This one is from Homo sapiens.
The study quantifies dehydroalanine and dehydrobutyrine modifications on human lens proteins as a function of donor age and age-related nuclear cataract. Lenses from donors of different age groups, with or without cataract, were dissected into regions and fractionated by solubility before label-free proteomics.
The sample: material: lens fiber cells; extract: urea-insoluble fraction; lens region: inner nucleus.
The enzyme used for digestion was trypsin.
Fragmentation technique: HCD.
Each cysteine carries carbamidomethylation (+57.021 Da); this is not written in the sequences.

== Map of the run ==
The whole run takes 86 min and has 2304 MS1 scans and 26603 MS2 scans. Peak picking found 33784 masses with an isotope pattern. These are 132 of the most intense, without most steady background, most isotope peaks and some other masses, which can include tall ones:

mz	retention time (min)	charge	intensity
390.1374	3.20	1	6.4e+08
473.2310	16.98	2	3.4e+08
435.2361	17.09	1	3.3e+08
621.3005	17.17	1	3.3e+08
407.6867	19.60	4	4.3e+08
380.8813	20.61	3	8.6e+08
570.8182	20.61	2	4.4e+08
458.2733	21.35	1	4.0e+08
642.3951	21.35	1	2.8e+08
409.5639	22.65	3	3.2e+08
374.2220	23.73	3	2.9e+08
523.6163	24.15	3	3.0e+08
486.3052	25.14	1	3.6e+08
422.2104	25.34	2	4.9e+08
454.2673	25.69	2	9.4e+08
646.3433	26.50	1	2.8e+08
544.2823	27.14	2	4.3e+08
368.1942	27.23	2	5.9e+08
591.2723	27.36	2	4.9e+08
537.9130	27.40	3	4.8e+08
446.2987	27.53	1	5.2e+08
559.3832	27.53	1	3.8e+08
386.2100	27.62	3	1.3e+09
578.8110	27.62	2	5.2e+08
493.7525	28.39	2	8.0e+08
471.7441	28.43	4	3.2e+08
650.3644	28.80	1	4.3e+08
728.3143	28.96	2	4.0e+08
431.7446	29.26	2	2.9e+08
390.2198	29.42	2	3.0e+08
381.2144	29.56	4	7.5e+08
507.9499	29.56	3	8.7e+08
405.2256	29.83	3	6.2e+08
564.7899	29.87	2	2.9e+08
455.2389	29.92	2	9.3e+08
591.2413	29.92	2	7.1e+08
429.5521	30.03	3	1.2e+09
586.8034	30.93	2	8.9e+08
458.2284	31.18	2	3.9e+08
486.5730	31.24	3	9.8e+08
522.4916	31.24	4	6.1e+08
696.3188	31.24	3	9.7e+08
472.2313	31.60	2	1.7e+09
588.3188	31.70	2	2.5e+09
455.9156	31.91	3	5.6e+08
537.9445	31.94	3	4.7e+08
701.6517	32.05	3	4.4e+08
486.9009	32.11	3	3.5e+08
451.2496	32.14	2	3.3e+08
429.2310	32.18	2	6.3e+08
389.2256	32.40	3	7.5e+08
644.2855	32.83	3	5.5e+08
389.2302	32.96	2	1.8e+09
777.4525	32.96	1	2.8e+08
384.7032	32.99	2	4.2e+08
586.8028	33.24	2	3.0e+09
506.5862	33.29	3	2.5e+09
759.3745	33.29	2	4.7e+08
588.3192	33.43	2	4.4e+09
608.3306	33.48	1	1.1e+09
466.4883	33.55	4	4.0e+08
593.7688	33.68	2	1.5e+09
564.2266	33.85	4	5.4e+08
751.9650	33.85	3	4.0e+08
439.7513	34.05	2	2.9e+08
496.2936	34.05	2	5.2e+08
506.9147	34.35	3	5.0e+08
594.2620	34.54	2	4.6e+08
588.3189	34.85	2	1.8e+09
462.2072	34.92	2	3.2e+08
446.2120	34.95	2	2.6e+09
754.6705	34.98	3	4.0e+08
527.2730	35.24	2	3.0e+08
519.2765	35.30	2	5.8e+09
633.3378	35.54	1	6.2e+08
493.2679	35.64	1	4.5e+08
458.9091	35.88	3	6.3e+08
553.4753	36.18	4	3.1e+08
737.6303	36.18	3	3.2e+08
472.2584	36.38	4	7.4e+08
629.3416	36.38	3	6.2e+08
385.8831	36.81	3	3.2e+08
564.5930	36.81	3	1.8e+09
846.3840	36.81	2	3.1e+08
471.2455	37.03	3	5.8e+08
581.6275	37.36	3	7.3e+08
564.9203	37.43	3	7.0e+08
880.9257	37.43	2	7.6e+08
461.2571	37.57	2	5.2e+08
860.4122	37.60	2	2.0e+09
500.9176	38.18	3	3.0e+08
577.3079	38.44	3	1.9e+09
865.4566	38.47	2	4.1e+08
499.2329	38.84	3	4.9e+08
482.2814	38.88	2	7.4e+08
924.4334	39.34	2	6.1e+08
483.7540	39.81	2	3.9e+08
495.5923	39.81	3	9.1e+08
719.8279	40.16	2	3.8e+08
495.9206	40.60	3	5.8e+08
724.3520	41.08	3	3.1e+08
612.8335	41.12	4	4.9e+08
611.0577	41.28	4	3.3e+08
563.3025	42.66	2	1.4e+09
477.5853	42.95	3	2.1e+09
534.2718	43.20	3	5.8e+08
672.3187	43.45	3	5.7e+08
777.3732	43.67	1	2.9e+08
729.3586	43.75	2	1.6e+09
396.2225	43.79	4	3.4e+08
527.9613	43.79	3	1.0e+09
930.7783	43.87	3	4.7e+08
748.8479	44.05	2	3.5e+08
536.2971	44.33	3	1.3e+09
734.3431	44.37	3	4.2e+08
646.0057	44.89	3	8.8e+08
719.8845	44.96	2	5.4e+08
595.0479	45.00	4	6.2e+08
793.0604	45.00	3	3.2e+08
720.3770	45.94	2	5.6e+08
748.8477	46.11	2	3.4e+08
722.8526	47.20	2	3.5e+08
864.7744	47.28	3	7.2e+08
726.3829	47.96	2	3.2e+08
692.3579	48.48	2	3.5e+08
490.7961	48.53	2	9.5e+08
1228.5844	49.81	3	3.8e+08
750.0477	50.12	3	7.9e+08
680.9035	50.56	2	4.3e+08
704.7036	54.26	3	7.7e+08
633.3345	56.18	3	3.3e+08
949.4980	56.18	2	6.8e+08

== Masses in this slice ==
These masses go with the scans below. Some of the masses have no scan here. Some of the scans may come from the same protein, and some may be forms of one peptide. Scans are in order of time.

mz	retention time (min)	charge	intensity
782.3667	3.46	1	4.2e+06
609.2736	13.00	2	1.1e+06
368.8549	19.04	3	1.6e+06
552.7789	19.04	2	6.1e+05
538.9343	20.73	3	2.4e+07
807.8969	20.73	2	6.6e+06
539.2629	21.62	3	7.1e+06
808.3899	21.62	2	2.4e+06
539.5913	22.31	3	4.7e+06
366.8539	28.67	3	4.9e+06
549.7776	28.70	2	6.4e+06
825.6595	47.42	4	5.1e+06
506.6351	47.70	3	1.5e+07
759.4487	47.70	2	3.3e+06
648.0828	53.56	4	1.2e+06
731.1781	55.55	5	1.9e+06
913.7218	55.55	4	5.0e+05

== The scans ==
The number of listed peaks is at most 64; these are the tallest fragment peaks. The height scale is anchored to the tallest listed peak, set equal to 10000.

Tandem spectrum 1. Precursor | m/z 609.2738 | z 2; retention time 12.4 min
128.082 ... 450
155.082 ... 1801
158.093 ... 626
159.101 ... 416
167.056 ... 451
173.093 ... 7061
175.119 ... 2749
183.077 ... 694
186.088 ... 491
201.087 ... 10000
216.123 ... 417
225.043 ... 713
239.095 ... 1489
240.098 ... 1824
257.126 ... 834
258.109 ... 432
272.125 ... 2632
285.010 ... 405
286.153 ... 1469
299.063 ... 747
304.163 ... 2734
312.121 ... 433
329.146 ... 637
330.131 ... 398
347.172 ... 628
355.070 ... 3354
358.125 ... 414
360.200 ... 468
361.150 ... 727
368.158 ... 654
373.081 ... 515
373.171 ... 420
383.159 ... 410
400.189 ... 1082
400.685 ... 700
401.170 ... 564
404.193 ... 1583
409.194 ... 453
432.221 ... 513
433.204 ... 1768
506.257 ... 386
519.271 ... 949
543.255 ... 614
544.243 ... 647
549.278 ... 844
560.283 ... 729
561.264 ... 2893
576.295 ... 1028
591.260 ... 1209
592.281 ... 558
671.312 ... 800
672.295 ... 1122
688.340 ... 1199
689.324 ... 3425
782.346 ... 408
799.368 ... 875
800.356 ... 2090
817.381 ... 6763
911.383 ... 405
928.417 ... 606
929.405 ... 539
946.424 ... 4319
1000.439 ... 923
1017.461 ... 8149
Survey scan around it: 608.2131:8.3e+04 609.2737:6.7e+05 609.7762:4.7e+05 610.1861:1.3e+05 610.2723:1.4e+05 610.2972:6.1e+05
First choice: AEAEQQQQ(+0.98)ER [80%]; alternatively AEAEQQQ(+0.98)QER [15%]
Protein: Phakinin (BFSP2, Q13515)
Assigned peaks under the best match:
158.093 y1-NH3
173.093 a2
175.119 y1
183.077 b2-H2O
201.087 b2
240.098 int EQ-H2O
257.126 int QQ
258.109 int EQ
272.125 b3
286.153 y2-H2O
304.163 y2
312.121 int EAE-H2O
329.146 int AEQ
330.131 int EAE
373.171 a4
383.159 b4-H2O
400.189 y6-H2O++
400.685 y6-NH3++
401.170 b4
409.194 y6++
433.204 y3
543.255 y4-H2O
544.243 y4-NH3
561.264 y4
671.312 y5-H2O
672.295 y5-NH3
689.324 y5
799.368 y6-H2O
800.356 y6-NH3
817.381 y6
928.417 y7-H2O
929.405 y7-NH3
946.424 y7
1000.439 y8-NH3
1017.461 y8

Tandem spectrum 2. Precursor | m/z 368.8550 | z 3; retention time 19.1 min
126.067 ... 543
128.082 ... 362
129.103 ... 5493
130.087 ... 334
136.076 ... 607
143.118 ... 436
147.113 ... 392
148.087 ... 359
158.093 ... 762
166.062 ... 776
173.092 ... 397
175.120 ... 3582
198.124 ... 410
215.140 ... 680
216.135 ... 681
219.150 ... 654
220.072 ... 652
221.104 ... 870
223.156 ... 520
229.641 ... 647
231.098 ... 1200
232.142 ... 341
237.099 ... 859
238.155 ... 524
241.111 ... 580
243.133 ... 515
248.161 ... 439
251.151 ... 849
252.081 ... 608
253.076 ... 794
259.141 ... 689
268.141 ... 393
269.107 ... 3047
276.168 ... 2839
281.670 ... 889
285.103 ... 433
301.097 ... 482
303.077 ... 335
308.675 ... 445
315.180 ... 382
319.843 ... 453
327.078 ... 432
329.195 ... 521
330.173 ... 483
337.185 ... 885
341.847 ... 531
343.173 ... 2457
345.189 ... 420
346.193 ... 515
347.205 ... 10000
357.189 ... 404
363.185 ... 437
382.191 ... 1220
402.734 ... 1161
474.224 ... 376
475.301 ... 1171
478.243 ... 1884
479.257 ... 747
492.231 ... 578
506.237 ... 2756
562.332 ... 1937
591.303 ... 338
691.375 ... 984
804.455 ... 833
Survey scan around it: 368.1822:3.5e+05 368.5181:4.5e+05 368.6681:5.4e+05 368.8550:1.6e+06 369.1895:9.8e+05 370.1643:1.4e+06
First choice: M(+15.99)H(+15.99)LESKATR [90%]
Protein: Phakinin (BFSP2, Q13515)
Assigned peaks:
158.093 y1-NH3
173.092 int AT
175.120 y1
198.124 int SK-H2O
215.140 int LE-CO
216.135 int SK
229.641 y4-NH3++
237.099 b2-CH4SO
238.155 y4++
243.133 int LE
259.141 y2-NH3
276.168 y2
281.670 y5++
301.097 b2
319.843 y8+++
329.195 y3-H2O
337.185 y6-H2O++
346.193 y6++
347.205 y3
402.734 y7++
475.301 y4
479.257 y8++
562.332 y5
691.375 y6
804.455 y7

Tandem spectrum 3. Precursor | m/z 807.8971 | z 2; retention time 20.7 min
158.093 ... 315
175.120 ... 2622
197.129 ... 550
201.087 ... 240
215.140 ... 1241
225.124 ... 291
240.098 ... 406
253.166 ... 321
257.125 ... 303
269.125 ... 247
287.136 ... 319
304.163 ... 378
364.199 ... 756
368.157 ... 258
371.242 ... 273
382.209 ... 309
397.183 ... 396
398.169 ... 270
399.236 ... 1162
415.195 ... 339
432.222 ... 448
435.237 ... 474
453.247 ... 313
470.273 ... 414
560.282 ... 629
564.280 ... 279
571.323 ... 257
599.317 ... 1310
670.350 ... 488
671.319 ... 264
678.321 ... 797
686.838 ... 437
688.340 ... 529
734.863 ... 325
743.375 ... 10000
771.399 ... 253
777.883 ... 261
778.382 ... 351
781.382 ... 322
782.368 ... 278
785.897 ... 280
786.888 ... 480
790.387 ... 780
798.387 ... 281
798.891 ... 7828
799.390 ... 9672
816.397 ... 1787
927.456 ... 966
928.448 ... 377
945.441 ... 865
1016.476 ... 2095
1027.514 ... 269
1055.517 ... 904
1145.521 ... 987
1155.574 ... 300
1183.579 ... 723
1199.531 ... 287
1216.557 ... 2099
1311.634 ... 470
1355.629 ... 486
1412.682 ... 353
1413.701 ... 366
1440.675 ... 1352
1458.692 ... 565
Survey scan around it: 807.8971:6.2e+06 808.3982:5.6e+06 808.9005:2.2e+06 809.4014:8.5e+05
First choice: EIRAEAEQQQQER [99%]
Protein: Phakinin (BFSP2, Q13515)
Assigned peaks:
158.093 y1-NH3
175.120 y1
201.087 int AE
215.140 a2
225.124 b2-H2O
257.125 int QQ
287.136 y2-NH3
304.163 y2
371.242 a3
382.209 b3-NH3
399.236 b3
415.195 y3-NH3
432.222 y3
453.247 b4-NH3
470.273 b4
560.282 y4
571.323 a5
599.317 b5
670.350 b6
671.319 y5-NH3
678.321 y11-NH3++
686.838 y11++
688.340 y5
734.863 y12-NH3++
743.375 y12++
771.399 a7
781.382 b7-H2O
782.368 b7-NH3
798.387 y6-H2O
798.891 p-H2O++
799.390 b7
816.397 y6
927.456 b8
945.441 y7
1016.476 y8
1027.514 a9
1055.517 b9
1145.521 y9
1155.574 a10
1183.579 b10
1199.531 y10-NH3
1216.557 y10
1311.634 b11
1355.629 y11-NH3
1412.682 a12
1440.675 b12

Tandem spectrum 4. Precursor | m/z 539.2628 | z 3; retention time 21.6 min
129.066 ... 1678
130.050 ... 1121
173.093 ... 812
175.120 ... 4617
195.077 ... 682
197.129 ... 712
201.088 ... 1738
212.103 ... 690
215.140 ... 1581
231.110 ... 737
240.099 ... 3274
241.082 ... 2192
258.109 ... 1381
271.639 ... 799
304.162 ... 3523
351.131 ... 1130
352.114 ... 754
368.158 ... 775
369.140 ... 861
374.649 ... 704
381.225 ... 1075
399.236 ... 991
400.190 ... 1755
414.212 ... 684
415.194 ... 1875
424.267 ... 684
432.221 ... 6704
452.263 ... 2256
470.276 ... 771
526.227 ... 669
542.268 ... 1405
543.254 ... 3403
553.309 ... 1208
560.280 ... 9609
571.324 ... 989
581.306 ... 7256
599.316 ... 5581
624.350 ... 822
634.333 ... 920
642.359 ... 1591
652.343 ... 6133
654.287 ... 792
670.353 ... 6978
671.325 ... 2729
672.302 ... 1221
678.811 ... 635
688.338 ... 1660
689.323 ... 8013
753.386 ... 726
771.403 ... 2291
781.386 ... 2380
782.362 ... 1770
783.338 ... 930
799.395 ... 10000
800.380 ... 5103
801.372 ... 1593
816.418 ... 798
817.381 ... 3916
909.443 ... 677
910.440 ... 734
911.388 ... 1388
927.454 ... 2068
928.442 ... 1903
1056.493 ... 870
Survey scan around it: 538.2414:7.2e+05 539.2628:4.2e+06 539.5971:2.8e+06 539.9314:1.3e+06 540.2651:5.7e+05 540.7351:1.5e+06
Compared with scan 3, the neutral mass is about 0.99 Da heavier. Shared peaks include scan 3's b5, b6, b7, b8, y1, y2, y3 and y4. Moved by the same mass: scan 3's b9 to 1056.493, y5 to 689.323, y6 to 817.381.
First choice: EIRAEAEQQ(+0.98)QQER [95%]
Protein: Phakinin (BFSP2, Q13515)
Assigned peaks:
173.093 int AE-CO
175.120 y1
201.088 int AE
215.140 a2
240.099 int EQ-H2O
258.109 int EQ
271.639 y4-H2O++
304.162 y2
381.225 b3-H2O
399.236 b3
400.190 y6-H2O++
414.212 y3-H2O
415.194 y3-NH3
432.221 y3
452.263 b4-H2O
470.276 b4
542.268 y4-H2O
543.254 y4-NH3
560.280 y4
571.324 a5
581.306 b5-H2O
599.316 b5
642.359 a6
652.343 b6-H2O
670.353 b6
672.302 y5-NH3
678.811 y11-NH3++
689.323 y5
771.403 a7
781.386 b7-H2O
782.362 b7-NH3
799.395 b7
817.381 y6
909.443 b8-H2O
910.440 b8-H2O isotope
927.454 b8
1056.493 b9

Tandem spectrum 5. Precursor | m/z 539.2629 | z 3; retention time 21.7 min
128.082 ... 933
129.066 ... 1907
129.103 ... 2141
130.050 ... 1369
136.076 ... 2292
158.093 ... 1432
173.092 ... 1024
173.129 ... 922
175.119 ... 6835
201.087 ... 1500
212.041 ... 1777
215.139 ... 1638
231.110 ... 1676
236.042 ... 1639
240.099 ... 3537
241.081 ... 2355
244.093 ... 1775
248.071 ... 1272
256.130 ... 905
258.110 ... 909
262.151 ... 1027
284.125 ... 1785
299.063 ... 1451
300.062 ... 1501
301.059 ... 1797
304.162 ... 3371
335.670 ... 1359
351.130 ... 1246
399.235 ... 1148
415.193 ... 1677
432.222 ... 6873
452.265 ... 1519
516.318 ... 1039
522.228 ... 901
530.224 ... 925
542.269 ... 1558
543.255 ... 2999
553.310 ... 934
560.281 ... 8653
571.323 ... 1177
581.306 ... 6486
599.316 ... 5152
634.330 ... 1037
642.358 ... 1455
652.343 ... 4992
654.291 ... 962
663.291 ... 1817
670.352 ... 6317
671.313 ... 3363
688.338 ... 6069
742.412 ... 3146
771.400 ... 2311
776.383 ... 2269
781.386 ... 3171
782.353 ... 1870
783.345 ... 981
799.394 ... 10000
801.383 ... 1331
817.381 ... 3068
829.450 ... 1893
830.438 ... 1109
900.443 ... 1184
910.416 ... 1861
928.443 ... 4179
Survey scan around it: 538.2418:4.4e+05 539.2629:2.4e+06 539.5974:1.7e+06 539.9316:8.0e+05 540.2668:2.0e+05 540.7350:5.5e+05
Same precursor as scan 4 and at about the same time. A modification may sit on another residue here, which would move the fragments between the two sites. Shared peaks include scan 4's b5, b6, b7, y1, y2, y3, y4 and y6.
First choice: EIRAEAEQ(+0.98)QQQER [99%]
Protein: Phakinin (BFSP2, Q13515)
Assigned peaks:
158.093 y1-NH3
173.092 int AE-CO
175.119 y1
201.087 int AE
215.139 a2
258.110 int Q(+0.98)Q
304.162 y2
335.670 y5-H2O++
399.235 b3
415.193 y3-NH3
432.222 y3
452.265 b4-H2O
542.269 y4-H2O
543.255 y4-NH3
560.281 y4
571.323 a5
581.306 b5-H2O
599.316 b5
642.358 a6
652.343 b6-H2O
670.352 b6
671.313 y5-NH3
688.338 y5
771.400 a7
781.386 b7-H2O
799.394 b7
817.381 y6
900.443 a8
928.443 b8

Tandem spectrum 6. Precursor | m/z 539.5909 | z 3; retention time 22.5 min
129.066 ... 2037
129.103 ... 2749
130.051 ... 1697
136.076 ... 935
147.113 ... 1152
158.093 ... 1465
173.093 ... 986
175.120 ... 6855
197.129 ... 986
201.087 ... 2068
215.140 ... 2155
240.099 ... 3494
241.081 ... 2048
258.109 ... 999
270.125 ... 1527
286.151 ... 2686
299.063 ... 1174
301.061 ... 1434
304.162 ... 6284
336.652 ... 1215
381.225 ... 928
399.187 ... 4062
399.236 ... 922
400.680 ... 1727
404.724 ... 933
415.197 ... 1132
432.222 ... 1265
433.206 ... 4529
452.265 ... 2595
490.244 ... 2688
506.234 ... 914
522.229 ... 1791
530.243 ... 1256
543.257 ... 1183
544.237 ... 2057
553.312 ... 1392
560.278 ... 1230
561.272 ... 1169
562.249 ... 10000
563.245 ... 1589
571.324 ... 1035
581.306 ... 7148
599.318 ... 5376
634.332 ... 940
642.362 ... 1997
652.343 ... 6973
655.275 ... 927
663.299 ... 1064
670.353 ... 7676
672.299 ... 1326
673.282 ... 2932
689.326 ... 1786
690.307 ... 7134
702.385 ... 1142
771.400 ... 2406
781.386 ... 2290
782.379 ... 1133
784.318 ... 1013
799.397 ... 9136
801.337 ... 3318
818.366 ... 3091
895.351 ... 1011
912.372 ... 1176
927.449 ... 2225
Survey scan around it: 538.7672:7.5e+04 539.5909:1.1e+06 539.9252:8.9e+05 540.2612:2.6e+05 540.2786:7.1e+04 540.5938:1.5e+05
Compared with scan 5, the neutral mass is about 0.98 Da heavier. The peaks in common include that scan's b3, b5, b6, b7, y1 and y2. Shifted by that mass: scan 5's y3 to 433.206, y6 to 818.366.
First choice: EIRAEAEQQQ(+0.98)Q(+0.98)ER [80%]; alternatively EIRAEAEQQ(+0.98)QQ(+0.98)ER [15%]
Protein: Phakinin (BFSP2, Q13515)
Assigned peaks under the best match:
158.093 y1-NH3
173.093 int AE-CO
175.120 y1
201.087 int AE
215.140 a2
240.099 int EQ-H2O
258.109 int EQ
286.151 y2-H2O
304.162 y2
336.652 y5-H2O++
381.225 b3-H2O
399.236 b3
400.680 y6-H2O++
415.197 y3-H2O
433.206 y3
452.265 b4-H2O
544.237 y4-H2O
562.249 y4
571.324 a5
581.306 b5-H2O
599.318 b5
642.362 a6
652.343 b6-H2O
670.353 b6
672.299 y5-H2O
673.282 y5-NH3
690.307 y5
771.400 a7
781.386 b7-H2O
799.397 b7
801.337 y6-NH3
818.366 y6
927.449 b8

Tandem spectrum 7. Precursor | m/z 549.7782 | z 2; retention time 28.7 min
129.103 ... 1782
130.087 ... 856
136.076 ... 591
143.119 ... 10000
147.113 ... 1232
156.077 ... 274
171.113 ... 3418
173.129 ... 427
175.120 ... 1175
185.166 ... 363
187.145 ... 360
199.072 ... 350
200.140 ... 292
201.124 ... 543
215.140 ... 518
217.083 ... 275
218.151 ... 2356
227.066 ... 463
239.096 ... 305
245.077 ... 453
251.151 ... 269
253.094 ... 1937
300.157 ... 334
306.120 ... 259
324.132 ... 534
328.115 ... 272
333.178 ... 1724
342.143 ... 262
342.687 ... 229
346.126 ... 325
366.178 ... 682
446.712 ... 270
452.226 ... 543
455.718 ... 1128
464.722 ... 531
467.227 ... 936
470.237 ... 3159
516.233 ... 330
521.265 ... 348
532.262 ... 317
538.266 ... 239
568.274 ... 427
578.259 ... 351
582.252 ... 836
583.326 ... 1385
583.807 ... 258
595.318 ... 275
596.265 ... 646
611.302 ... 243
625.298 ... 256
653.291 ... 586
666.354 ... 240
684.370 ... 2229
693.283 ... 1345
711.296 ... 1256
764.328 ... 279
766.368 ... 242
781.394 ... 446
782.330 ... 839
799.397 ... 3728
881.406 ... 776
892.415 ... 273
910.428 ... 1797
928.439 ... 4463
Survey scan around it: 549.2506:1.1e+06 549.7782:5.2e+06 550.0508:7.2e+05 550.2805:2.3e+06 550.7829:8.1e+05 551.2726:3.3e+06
First choice: GLEN(+0.98)TLHDAK [99%]
Protein: Phakinin (BFSP2, Q13515)
Assigned peaks:
129.103 y1-H2O
130.087 y1-NH3
143.119 a2
147.113 y1
171.113 b2
187.145 int TL-CO
199.072 int N(+0.98)T-H2O
200.140 y2-H2O
201.124 y2-NH3
215.140 int TL
217.083 int N(+0.98)T
218.151 y2
227.066 int EN(+0.98)-H2O
245.077 int EN(+0.98)
251.151 int LH
253.094 int HD
300.157 b3
324.132 int HDA
328.115 int EN(+0.98)T-H2O
333.178 y3
342.687 y6++
346.126 int EN(+0.98)T
366.178 int LHD
452.226 y4-H2O
455.718 y8-H2O++
464.722 y8++
467.227 int N(+0.98)TLH
470.237 y4
516.233 b5
521.265 y9++
583.326 y5
611.302 b6-H2O
666.354 y6-H2O
684.370 y6
766.368 b7
781.394 y7-H2O
799.397 y7
881.406 b8
910.428 y8-H2O
928.439 y8

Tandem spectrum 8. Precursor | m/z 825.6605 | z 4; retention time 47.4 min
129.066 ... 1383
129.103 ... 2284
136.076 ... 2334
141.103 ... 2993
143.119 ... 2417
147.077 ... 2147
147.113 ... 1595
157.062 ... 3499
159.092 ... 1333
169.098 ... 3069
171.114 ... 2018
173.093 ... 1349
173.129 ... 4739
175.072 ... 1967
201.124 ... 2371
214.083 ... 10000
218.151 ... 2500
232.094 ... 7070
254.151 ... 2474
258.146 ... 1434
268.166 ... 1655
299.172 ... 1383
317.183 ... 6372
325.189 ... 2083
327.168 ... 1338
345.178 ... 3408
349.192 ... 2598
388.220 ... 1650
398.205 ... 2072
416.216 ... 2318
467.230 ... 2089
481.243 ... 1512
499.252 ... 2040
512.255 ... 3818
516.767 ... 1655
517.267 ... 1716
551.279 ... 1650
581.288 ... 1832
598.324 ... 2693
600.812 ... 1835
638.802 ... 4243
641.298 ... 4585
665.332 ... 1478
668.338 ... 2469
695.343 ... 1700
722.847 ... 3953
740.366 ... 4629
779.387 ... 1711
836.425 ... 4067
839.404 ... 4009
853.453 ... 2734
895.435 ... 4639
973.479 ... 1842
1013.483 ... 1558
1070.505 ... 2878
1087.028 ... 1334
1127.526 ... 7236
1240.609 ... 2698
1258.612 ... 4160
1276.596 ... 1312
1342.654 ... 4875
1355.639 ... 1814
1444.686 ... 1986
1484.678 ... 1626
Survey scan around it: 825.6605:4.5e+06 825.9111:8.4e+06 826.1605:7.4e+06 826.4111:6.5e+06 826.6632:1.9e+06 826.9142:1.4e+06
First choice: SSGLATVPAPGLERDHGAVEDLGGCLVEYMAK [99%]
Protein: Phakinin (BFSP2, Q13515)
Assigned peaks:
129.066 int GA
129.103 y1-H2O
136.076 imm Y
141.103 int PA-CO
143.119 int GL-CO
147.077 a2
147.113 y1
157.062 b2-H2O
169.098 int PA
171.114 int GL
173.093 int AT
175.072 b2
201.124 y2-NH3
214.083 b3-H2O
218.151 y2
232.094 b3
258.146 int SGL
268.166 int VPA
317.183 a4
327.168 b4-H2O
345.178 b4
349.192 y3
388.220 a5
398.205 b5-H2O
416.216 b5
499.252 b6-H2O
512.255 y4
517.267 b6
598.324 b7-H2O
641.298 y5
668.338 int PGLERD
740.366 y6
836.425 y7-NH3
839.404 y23+++
853.453 y7
895.435 y25+++
1013.483 y8
1070.505 y9
1127.526 y10
1240.609 y11
1258.612 y23++
1342.654 y25++
1355.639 y12
1484.678 y13

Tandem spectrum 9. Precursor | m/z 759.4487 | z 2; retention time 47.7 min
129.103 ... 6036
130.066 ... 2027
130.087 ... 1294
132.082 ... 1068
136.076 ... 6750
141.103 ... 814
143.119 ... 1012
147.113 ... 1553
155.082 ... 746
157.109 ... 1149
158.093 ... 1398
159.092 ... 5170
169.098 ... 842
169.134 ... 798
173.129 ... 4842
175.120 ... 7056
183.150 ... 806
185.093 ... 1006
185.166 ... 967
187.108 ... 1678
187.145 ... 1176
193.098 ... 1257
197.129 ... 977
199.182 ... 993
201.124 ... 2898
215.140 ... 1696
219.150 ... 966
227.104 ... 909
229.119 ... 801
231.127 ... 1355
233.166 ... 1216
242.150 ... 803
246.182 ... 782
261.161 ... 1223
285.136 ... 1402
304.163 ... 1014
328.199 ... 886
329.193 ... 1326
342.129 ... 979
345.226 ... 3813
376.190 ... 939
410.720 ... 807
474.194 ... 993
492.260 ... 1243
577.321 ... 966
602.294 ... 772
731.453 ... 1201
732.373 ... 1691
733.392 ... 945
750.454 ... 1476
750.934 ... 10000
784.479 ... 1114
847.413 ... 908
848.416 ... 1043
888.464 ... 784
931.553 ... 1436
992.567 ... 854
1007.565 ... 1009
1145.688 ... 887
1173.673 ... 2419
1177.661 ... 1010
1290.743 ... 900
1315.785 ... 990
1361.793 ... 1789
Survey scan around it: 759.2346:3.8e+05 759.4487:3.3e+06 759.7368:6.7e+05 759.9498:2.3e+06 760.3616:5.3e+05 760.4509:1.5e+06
First choice: RALGISSVFLQ(+0.98)GLR [99%]
Protein: Phakinin (BFSP2, Q13515)
Assigned peaks:
157.109 y1-H2O
158.093 y1-NH3
175.120 y1
242.150 int ALG
328.199 y3-NH3
345.226 y3
750.454 p-H2O++
750.934 p-NH3++
784.479 b8
931.553 b9
1007.565 y9
1173.673 b11
1177.661 y11
1290.743 y12
1361.793 y13

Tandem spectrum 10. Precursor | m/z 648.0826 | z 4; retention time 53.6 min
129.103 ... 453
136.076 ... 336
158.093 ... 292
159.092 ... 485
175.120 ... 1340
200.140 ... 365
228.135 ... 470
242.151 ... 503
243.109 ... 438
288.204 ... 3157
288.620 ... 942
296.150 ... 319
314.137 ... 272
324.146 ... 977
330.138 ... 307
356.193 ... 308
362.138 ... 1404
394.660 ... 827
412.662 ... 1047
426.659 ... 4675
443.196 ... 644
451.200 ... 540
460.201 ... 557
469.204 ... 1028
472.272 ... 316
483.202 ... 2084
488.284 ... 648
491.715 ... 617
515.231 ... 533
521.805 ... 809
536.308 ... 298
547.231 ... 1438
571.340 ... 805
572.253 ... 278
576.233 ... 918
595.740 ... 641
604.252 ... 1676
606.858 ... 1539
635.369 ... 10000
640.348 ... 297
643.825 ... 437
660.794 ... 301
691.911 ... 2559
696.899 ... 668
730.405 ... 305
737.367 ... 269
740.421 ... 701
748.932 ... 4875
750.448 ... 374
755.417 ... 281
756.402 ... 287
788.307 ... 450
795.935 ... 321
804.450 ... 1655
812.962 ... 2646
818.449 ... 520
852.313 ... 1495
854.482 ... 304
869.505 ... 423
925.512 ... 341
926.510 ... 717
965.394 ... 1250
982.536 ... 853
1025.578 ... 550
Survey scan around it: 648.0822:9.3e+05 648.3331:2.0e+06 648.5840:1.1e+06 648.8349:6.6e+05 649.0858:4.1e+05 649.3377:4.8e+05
First choice: HWHDM(+15.99)ELQNLGAVVGRLEAELR [99%]
Protein: Phakinin (BFSP2, Q13515)
Assigned peaks:
158.093 y1-NH3
159.092 imm W
175.120 y1
200.140 int NL-CO
228.135 int NL
242.151 int LQ
243.109 int QN
288.204 y2
288.620 b4++
296.150 a2
324.146 b2
356.193 int LQN
362.138 b5++
426.659 b6++
443.196 b3-H2O
472.272 y8++
483.202 b7++
488.284 y4
521.805 y9++
547.231 b8++
571.340 y10++
576.233 b4
595.740 b9-NH3++
604.252 b9++
606.858 y11++
635.369 y12++
643.825 p-NH3++++
660.794 b10++
691.911 y13++
730.405 y6
740.421 y14-NH3++
748.932 y14++
804.450 y15-NH3++
812.962 y15++
852.313 b6
869.505 y16++
926.510 y8-NH3
965.394 b7
1025.578 y9-NH3

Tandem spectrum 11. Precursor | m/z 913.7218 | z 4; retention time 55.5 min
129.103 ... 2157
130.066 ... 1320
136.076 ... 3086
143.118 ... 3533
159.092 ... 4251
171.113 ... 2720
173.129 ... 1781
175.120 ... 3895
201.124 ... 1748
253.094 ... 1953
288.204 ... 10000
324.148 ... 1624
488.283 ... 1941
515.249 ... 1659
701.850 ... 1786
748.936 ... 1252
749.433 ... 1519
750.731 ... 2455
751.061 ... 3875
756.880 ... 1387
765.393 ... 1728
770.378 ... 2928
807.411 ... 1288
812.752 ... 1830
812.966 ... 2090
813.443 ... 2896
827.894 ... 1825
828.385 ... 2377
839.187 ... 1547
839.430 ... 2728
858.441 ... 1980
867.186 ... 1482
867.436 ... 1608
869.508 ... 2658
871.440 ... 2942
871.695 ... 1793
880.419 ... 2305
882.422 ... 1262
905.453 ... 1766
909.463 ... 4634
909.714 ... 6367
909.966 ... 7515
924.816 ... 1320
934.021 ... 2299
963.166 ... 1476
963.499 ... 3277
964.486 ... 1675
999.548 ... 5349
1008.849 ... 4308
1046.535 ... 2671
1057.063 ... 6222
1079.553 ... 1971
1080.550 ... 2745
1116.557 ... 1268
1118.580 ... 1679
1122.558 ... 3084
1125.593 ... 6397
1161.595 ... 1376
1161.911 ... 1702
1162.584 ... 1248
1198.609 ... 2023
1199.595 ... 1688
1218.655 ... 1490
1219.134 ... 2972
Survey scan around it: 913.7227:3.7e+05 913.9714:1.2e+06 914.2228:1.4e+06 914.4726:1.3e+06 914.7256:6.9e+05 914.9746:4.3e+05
Relative to scan 10, this peptide measures about 1062.56 Da heavier. Recurring here: that scan's y1, y2, y4, y14++, y15++ and y16++.
First choice: GLENTLHDAKHWHDMELQNLGAVVGRLEAELR [99%]
Protein: Phakinin (BFSP2, Q13515)
Assigned peaks:
143.118 a2
159.092 imm W
171.113 b2
175.120 y1
253.094 int HD
288.204 y2
324.148 int HW
488.283 y4
515.249 b5
701.850 b12++
748.936 y14++
749.433 y14++ isotope
750.731 y20+++
751.061 y20+++ isotope
765.393 b7
770.378 b13++
812.752 y21+++
812.966 y15++
827.894 b14++
858.441 y22+++
869.508 y16++
880.419 b8
909.463 p-NH3++++
909.714 p-NH3++++ isotope
909.966 p-NH3++++ 2nd isotope
924.816 y24+++
934.021 y17++
963.166 y25+++
963.499 y25+++ isotope
999.548 y18++
1008.849 y26+++
1046.535 y27+++
1057.063 y19++
1079.553 b10
1125.593 y20++
1198.609 b11-H2O
1199.595 b11-NH3

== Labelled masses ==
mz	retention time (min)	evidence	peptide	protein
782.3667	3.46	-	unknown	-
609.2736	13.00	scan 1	AEAEQQQQ(+0.98)ER (site uncertain)	BFSP2
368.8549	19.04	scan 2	M(+15.99)H(+15.99)LESKATR	BFSP2
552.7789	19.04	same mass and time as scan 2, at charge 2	M(+15.99)H(+15.99)LESKATR	BFSP2
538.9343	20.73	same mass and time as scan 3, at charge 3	EIRAEAEQQQQER	BFSP2
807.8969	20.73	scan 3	EIRAEAEQQQQER	BFSP2
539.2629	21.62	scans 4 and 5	EIRAEAEQ(+0.98)QQQER	BFSP2
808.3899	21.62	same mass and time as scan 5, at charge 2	EIRAEAEQ(+0.98)QQQER	BFSP2
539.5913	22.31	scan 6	EIRAEAEQQQ(+0.98)Q(+0.98)ER (site uncertain)	BFSP2
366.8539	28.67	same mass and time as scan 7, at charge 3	GLEN(+0.98)TLHDAK	BFSP2
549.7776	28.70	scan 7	GLEN(+0.98)TLHDAK	BFSP2
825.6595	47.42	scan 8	SSGLATVPAPGLERDHGAVEDLGGCLVEYMAK	BFSP2
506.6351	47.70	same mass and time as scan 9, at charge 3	RALGISSVFLQ(+0.98)GLR	BFSP2
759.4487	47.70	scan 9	RALGISSVFLQ(+0.98)GLR	BFSP2
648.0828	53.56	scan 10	HWHDM(+15.99)ELQNLGAVVGRLEAELR	BFSP2
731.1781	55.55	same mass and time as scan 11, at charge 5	GLENTLHDAKHWHDMELQNLGAVVGRLEAELR	BFSP2
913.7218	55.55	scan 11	GLENTLHDAKHWHDMELQNLGAVVGRLEAELR	BFSP2

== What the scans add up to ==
- Scans 1, 2, 3, 4, 5, 6, 7, 8, 9, 10 and 11: 8 peptides of Phakinin (BFSP2, Q13515). These scans cover residues 76-121, 138-146 and 344-388 of its 415 residues.